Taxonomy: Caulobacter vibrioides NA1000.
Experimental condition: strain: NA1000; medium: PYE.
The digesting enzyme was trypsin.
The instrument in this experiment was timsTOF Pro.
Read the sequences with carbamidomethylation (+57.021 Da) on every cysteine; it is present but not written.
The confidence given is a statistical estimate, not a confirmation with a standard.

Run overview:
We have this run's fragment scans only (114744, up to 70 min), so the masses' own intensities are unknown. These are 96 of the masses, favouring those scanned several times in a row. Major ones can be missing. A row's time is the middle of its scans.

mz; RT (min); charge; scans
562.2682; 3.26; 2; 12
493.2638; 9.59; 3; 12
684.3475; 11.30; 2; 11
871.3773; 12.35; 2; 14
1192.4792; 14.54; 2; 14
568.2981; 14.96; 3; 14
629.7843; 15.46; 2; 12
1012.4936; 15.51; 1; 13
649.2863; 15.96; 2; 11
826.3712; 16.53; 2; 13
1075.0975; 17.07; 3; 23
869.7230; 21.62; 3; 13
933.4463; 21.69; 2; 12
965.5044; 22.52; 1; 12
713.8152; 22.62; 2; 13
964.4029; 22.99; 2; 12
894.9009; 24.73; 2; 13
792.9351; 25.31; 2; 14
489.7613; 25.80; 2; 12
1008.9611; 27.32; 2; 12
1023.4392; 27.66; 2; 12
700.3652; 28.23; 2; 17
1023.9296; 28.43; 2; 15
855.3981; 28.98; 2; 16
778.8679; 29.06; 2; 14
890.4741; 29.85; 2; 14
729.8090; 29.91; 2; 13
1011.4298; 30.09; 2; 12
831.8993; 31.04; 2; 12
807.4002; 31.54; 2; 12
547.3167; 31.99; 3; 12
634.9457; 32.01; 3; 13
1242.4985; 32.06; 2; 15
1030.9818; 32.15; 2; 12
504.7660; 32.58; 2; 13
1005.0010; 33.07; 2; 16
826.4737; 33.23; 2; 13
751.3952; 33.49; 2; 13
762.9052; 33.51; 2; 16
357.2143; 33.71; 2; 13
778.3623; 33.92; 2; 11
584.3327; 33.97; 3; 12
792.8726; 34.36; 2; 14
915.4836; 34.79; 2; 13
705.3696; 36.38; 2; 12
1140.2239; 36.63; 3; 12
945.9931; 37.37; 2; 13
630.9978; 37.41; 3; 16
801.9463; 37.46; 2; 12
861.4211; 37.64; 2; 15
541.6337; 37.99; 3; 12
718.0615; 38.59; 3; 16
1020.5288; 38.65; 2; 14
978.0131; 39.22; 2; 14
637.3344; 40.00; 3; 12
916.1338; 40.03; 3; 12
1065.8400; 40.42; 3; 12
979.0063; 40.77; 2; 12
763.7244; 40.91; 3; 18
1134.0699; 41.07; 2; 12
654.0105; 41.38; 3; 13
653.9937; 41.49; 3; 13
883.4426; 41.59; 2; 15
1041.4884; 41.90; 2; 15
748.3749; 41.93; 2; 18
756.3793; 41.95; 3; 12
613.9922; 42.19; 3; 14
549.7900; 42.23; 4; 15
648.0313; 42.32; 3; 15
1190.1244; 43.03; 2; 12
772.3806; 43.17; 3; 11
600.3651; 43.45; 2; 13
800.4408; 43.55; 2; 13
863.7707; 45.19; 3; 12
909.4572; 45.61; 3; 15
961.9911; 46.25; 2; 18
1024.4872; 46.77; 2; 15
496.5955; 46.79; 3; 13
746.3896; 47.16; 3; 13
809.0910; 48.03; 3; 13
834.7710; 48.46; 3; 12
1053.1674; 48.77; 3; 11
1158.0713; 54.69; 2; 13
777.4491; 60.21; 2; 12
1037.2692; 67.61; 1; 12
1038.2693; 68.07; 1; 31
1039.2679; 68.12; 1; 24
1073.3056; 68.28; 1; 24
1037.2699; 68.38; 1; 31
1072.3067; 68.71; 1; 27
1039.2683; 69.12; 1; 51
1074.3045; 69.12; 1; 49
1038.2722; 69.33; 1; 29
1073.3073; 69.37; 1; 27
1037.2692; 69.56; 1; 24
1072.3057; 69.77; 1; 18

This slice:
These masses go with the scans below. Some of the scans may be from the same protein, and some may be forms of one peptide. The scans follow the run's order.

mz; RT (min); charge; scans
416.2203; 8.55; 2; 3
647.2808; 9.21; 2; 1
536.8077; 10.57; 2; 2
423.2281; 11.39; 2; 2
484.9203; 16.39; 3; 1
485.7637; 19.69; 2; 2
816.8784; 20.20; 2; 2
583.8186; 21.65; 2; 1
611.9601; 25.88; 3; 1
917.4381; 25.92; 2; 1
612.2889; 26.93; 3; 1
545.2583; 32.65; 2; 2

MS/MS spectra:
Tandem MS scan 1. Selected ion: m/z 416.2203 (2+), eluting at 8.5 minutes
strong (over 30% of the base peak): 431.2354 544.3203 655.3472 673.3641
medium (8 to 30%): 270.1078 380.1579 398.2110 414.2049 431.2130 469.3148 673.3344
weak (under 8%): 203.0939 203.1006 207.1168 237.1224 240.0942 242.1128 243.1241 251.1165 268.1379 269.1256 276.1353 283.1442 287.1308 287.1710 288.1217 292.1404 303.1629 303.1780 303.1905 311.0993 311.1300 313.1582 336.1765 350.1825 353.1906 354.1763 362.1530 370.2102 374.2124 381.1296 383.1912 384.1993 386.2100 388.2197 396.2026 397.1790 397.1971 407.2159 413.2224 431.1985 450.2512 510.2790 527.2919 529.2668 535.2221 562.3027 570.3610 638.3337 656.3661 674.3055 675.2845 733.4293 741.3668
Top hit: GTEIQQR (98%)
Protein: Acyl-CoA dehydrogenase (CCNA_01368, A0A0H3C7R5)
Fragment ions:
270.1078 b3-H2O
288.1217 b3
303.1780 y2
370.2102 int. IQQ
383.1912 b4-H2O
407.2159 precursor-H2O²⁺
414.2049 y3-NH3
431.2354 y3
527.2919 y4-NH3
529.2668 b5
544.3203 y4
655.3472 y5-H2O
673.3641 y5

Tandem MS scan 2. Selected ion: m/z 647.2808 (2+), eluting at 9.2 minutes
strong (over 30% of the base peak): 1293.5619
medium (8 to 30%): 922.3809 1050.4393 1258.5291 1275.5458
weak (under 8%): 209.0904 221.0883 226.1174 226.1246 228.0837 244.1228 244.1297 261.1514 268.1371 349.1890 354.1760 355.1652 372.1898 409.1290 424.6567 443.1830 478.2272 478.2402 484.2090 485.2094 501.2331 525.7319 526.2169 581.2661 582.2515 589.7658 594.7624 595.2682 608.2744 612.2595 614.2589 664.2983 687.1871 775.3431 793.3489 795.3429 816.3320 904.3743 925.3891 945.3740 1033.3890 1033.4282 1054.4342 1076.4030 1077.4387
Top hit: DKQEEGEEMAK (99%)
Protein: Acyl-CoA dehydrogenase (CCNA_01368, A0A0H3C7R5)
Fragment ions:
226.1174 b2-H2O
244.1297 b2
349.1890 y3
354.1760 b3-H2O
355.1652 b3-NH3
372.1898 b3
478.2272 y4
484.2090 b4-NH3
501.2331 b4
525.7319 y9²⁺
581.2661 y10-NH3²⁺
589.7658 y10²⁺
612.2595 b5-H2O
664.2983 y6
775.3431 y7-H2O
793.3489 y7
816.3320 b7
904.3743 y8-H2O
922.3809 y8
945.3740 b8
1033.4282 y9-NH3
1050.4393 y9
1076.4030 b9
1293.5619 precursor

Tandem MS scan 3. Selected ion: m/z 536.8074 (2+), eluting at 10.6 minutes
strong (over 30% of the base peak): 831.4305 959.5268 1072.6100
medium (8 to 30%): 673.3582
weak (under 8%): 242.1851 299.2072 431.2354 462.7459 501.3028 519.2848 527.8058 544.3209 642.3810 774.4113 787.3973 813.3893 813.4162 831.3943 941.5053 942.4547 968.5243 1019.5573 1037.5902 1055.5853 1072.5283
Relative to scan 1, this peptide measures about 241.17 Da heavier. Recurring here: scan 1's y3, y4 and y5.
Top hit: IKGTEIQQR (99%)
Protein: Acyl-CoA dehydrogenase (CCNA_01368, A0A0H3C7R5)
Fragment ions:
242.1851 b2
299.2072 b3
431.2354 y3
527.8058 precursor-H2O²⁺
544.3209 y4
642.3810 b6
673.3582 y5
774.4113 y6
813.4162 y7-H2O
831.4305 y7
941.5053 y8-H2O
959.5268 y8
1072.6100 precursor

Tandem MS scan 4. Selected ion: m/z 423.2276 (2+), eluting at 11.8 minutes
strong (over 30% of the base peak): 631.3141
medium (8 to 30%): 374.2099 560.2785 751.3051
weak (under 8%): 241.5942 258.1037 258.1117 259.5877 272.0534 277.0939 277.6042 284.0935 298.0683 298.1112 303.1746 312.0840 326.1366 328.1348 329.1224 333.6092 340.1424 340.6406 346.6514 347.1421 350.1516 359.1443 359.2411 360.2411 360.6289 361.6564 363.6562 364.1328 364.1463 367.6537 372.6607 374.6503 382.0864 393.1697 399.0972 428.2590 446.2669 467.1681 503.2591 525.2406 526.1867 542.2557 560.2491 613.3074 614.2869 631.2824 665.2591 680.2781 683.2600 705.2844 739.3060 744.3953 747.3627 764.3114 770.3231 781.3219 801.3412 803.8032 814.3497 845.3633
Top hit: TLAGEAAGR (99%)
Protein: Acyl-CoA dehydrogenase (CCNA_01368, A0A0H3C7R5)
Fragment ions:
303.1746 y3
374.2099 y4
503.2591 y5
560.2785 y6
613.3074 y7-H2O
614.2869 y7-NH3
631.3141 y7
744.3953 y8

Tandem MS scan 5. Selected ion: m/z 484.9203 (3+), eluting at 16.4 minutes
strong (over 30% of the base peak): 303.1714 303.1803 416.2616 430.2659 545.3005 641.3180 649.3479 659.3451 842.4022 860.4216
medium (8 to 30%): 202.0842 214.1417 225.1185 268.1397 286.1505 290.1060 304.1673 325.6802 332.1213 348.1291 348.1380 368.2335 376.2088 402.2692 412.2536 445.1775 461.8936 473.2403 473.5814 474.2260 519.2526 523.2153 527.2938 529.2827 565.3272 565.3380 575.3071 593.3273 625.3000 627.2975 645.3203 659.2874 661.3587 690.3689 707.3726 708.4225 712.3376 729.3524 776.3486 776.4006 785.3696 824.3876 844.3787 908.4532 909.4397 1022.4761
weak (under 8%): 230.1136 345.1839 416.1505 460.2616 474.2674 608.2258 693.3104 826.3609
Top hit: KTSIYGGSNEIQR (99%)
Protein: Acyl-CoA dehydrogenase (CCNA_01368, A0A0H3C7R5)
Fragment ions:
202.0842 int. SN
286.1505 y2-NH3
303.1803 y2
325.6802 b6²⁺
345.1839 b7-H2O²⁺
402.2692 a4
412.2536 b4-H2O
416.2616 y3
430.2659 b4
519.2526 b10²⁺
527.2938 y4-H2O
545.3005 y4
565.3380 a5
593.3273 b5
659.3451 y5
707.3726 b7
729.3524 y6-NH3
776.4006 b8-H2O
842.4022 y8-H2O
860.4216 y8
908.4532 b9

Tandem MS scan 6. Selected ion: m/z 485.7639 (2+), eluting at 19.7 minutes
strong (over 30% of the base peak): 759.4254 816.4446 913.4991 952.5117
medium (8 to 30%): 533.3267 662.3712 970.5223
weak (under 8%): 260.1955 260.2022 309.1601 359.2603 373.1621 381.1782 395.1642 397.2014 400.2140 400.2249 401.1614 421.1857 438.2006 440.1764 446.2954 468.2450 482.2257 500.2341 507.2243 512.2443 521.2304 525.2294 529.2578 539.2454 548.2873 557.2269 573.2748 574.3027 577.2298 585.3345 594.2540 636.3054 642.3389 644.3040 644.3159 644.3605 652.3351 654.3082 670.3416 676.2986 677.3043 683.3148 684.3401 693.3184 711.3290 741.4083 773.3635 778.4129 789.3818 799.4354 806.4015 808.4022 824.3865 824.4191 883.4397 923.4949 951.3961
Top hit: GPGPESSVLK (99%)
Protein: Acyl-CoA dehydrogenase (CCNA_01368, A0A0H3C7R5)
Fragment ions:
260.1955 y2
309.1601 b4
359.2603 y3
381.1782 int. PGPE
400.2140 y8-NH3²⁺
438.2006 b5
446.2954 y4
500.2341 int. PESSV
507.2243 b6-H2O
525.2294 b6
533.3267 y5
594.2540 b7-H2O
644.3605 y6-H2O
662.3712 y6
693.3184 b8-H2O
711.3290 b8
741.4083 y7-H2O
759.4254 y7
806.4015 b9-H2O
816.4446 y8
824.4191 b9
913.4991 y9
970.5223 precursor

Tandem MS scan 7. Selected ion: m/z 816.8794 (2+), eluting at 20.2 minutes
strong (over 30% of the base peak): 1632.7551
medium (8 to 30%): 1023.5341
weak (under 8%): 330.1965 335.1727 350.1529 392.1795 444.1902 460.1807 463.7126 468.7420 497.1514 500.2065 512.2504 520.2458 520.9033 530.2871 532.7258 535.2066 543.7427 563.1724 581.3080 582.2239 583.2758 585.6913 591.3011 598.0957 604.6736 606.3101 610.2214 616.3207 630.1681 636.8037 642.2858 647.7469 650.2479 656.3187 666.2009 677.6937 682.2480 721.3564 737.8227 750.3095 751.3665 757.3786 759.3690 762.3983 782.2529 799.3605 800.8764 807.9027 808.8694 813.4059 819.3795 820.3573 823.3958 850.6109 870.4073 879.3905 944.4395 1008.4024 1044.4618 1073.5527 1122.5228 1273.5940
Top hit: DGDNAHPIGPEFAHR (90%)
Protein: Acyl-CoA dehydrogenase (CCNA_01368, A0A0H3C7R5)
Fragment ions:
530.2871 y4
582.2239 a6
610.2214 b6
616.3207 y11²⁺
759.3690 y14²⁺
813.4059 y7
820.3573 b8
1023.5341 y9
1632.7551 precursor

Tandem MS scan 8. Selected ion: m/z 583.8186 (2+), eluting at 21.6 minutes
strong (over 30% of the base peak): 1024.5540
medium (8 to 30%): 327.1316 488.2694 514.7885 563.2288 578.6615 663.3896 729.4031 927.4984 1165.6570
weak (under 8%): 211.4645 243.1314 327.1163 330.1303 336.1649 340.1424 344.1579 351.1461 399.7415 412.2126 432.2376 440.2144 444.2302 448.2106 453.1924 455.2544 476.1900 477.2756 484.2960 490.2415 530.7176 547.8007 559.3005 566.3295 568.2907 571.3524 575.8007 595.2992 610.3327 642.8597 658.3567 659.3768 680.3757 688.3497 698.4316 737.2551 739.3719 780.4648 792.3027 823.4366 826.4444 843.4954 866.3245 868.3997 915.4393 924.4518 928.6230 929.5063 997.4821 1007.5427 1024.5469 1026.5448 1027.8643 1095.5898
Top hit: AAPTYFNVRK (99%)
Protein: Acyl-CoA dehydrogenase (CCNA_01368, A0A0H3C7R5)
Fragment ions:
663.3896 y5
826.4444 y6
927.4984 y7
1024.5540 y8
1095.5898 y9

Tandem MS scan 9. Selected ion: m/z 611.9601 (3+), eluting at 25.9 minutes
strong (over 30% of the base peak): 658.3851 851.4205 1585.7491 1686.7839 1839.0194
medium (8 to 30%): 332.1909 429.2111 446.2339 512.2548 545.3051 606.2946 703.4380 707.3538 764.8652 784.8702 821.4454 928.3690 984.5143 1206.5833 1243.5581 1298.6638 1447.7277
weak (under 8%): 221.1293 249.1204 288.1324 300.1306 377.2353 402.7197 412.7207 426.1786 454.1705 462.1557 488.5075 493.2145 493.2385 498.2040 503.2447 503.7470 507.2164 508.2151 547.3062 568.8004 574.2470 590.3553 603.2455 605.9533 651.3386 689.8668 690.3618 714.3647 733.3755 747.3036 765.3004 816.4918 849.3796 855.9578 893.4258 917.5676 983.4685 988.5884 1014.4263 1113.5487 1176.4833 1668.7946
Top hit: FTGDDGKEYYLVNGQK (99%)
Protein: Acyl-CoA dehydrogenase (CCNA_01368, A0A0H3C7R5)
Fragment ions:
221.1293 a2
249.1204 b2
288.1324 b3-H2O
300.1306 int. NGQ
332.1909 y3
402.7197 y7-NH3²⁺
429.2111 y4-NH3
446.2339 y4
498.2040 b9-H2O²⁺
507.2164 b9²⁺
545.3051 y5
605.9533 precursor-H2O³⁺
606.2946 precursor-NH3³⁺
658.3851 y6
707.3538 y12²⁺
764.8652 y13²⁺
784.8702 y14-NH3²⁺
821.4454 y7
984.5143 y8
1113.5487 y9
1176.4833 b10
1298.6638 y11
1585.7491 y14
1668.7946 y15-H2O
1686.7839 y15

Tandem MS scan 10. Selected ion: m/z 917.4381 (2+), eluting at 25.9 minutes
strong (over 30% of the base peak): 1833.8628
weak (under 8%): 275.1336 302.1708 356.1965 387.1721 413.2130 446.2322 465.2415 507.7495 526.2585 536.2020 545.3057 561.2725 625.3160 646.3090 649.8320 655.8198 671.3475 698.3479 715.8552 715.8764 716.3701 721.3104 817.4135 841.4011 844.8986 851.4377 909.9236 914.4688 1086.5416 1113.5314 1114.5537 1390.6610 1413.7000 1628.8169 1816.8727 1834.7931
Top hit: FTGDDGKEYYLVNGQK (90%)
Protein: Acyl-CoA dehydrogenase (CCNA_01368, A0A0H3C7R5)
Fragment ions:
446.2322 y4
536.2020 b5
545.3057 y5
649.8320 y11²⁺
698.3479 y12-H2O²⁺
721.3104 b7
1413.7000 y12
1833.8628 precursor

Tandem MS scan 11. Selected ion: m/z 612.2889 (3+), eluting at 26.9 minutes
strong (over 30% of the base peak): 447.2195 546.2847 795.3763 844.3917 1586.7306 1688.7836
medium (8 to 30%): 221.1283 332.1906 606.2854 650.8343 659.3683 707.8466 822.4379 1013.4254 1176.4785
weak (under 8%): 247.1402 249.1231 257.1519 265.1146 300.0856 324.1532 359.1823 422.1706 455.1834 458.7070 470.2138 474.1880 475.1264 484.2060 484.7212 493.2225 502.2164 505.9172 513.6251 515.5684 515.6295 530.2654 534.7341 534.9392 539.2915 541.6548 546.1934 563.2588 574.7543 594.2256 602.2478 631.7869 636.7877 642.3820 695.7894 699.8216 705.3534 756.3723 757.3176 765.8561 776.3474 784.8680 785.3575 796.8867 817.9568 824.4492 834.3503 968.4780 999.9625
Compared with scan 9, the neutral mass is about 0.99 Da heavier. Recurring here: that scan's b2, b10 and y3. Moved by the same mass, divided by the ion's charge: that scan's y4 to 447.2195, y5 to 546.2847, y6 to 659.3683, y7 to 822.4379, y12²⁺ to 707.8466.
Top hit: FTGDDGKEYYLVN(deam)GQK (95%)
Protein: Acyl-CoA dehydrogenase (CCNA_01368, A0A0H3C7R5)
Fragment ions:
221.1283 a2
249.1231 b2
332.1906 y3
447.2195 y4
546.2847 y5
606.2854 precursor-H2O³⁺
659.3683 y6
707.8466 y12²⁺
784.8680 y14-H2O²⁺
785.3575 y14-NH3²⁺
822.4379 y7
844.3917 y15²⁺
968.4780 y8-NH3
1013.4254 b9
1176.4785 b10
1586.7306 y14

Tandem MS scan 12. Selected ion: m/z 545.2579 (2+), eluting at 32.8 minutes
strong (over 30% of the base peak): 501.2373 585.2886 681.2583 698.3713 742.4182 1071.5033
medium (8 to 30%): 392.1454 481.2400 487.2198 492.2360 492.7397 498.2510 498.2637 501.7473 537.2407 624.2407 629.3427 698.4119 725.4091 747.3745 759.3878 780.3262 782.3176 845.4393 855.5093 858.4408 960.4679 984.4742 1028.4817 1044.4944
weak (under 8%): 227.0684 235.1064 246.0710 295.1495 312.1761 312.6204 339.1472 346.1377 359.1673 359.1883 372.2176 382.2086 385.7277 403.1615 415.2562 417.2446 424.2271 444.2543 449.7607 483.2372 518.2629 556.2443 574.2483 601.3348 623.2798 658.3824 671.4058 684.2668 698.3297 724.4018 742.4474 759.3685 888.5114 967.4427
Top hit: EDFLSWHR (99%)
Protein: Acyl-CoA dehydrogenase (CCNA_01368, A0A0H3C7R5)
Fragment ions:
227.0684 b2-H2O
295.1495 y2-NH3
312.1761 y2
392.1454 b3
487.2198 b4-H2O
498.2510 y3
574.2483 b5-H2O
585.2886 y4
698.3713 y5
845.4393 y6
960.4679 y7
Another precursor seems to contribute: GQKPFAIIVGCSDSR, charge 3, m/z 545.62; its peaks: y5 624.2407, b6 629.3427, y6 681.2583, b7 742.4182, y7 780.3262, b8 855.5093

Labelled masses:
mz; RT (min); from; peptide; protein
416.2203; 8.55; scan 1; GTEIQQR; Acyl-CoA dehydrogenase (A0A0H3C7R5)
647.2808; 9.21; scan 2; DKQEEGEEMAK; Acyl-CoA dehydrogenase (A0A0H3C7R5)
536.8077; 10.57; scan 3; IKGTEIQQR; Acyl-CoA dehydrogenase (A0A0H3C7R5)
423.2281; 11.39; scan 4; TLAGEAAGR; Acyl-CoA dehydrogenase (A0A0H3C7R5)
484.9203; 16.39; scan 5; KTSIYGGSNEIQR; Acyl-CoA dehydrogenase (A0A0H3C7R5)
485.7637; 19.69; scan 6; GPGPESSVLK; Acyl-CoA dehydrogenase (A0A0H3C7R5)
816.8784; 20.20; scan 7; DGDNAHPIGPEFAHR; Acyl-CoA dehydrogenase (A0A0H3C7R5)
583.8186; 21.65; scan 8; AAPTYFNVRK; Acyl-CoA dehydrogenase (A0A0H3C7R5)
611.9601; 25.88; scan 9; FTGDDGKEYYLVNGQK; Acyl-CoA dehydrogenase (A0A0H3C7R5)
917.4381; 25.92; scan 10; FTGDDGKEYYLVNGQK; Acyl-CoA dehydrogenase (A0A0H3C7R5)
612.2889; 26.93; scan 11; FTGDDGKEYYLVN(deam)GQK; Acyl-CoA dehydrogenase (A0A0H3C7R5)
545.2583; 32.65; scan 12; EDFLSWHR; Acyl-CoA dehydrogenase (A0A0H3C7R5)

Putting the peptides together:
- Scans 1, 2, 3, 4, 5, 6, 7, 8, 9, 10, 11 and 12: 10 peptides of Acyl-CoA dehydrogenase (CCNA_01368, A0A0H3C7R5). These scans cover residues 30-48, 147-162, 308-335 and 358-394 of its 404 residues.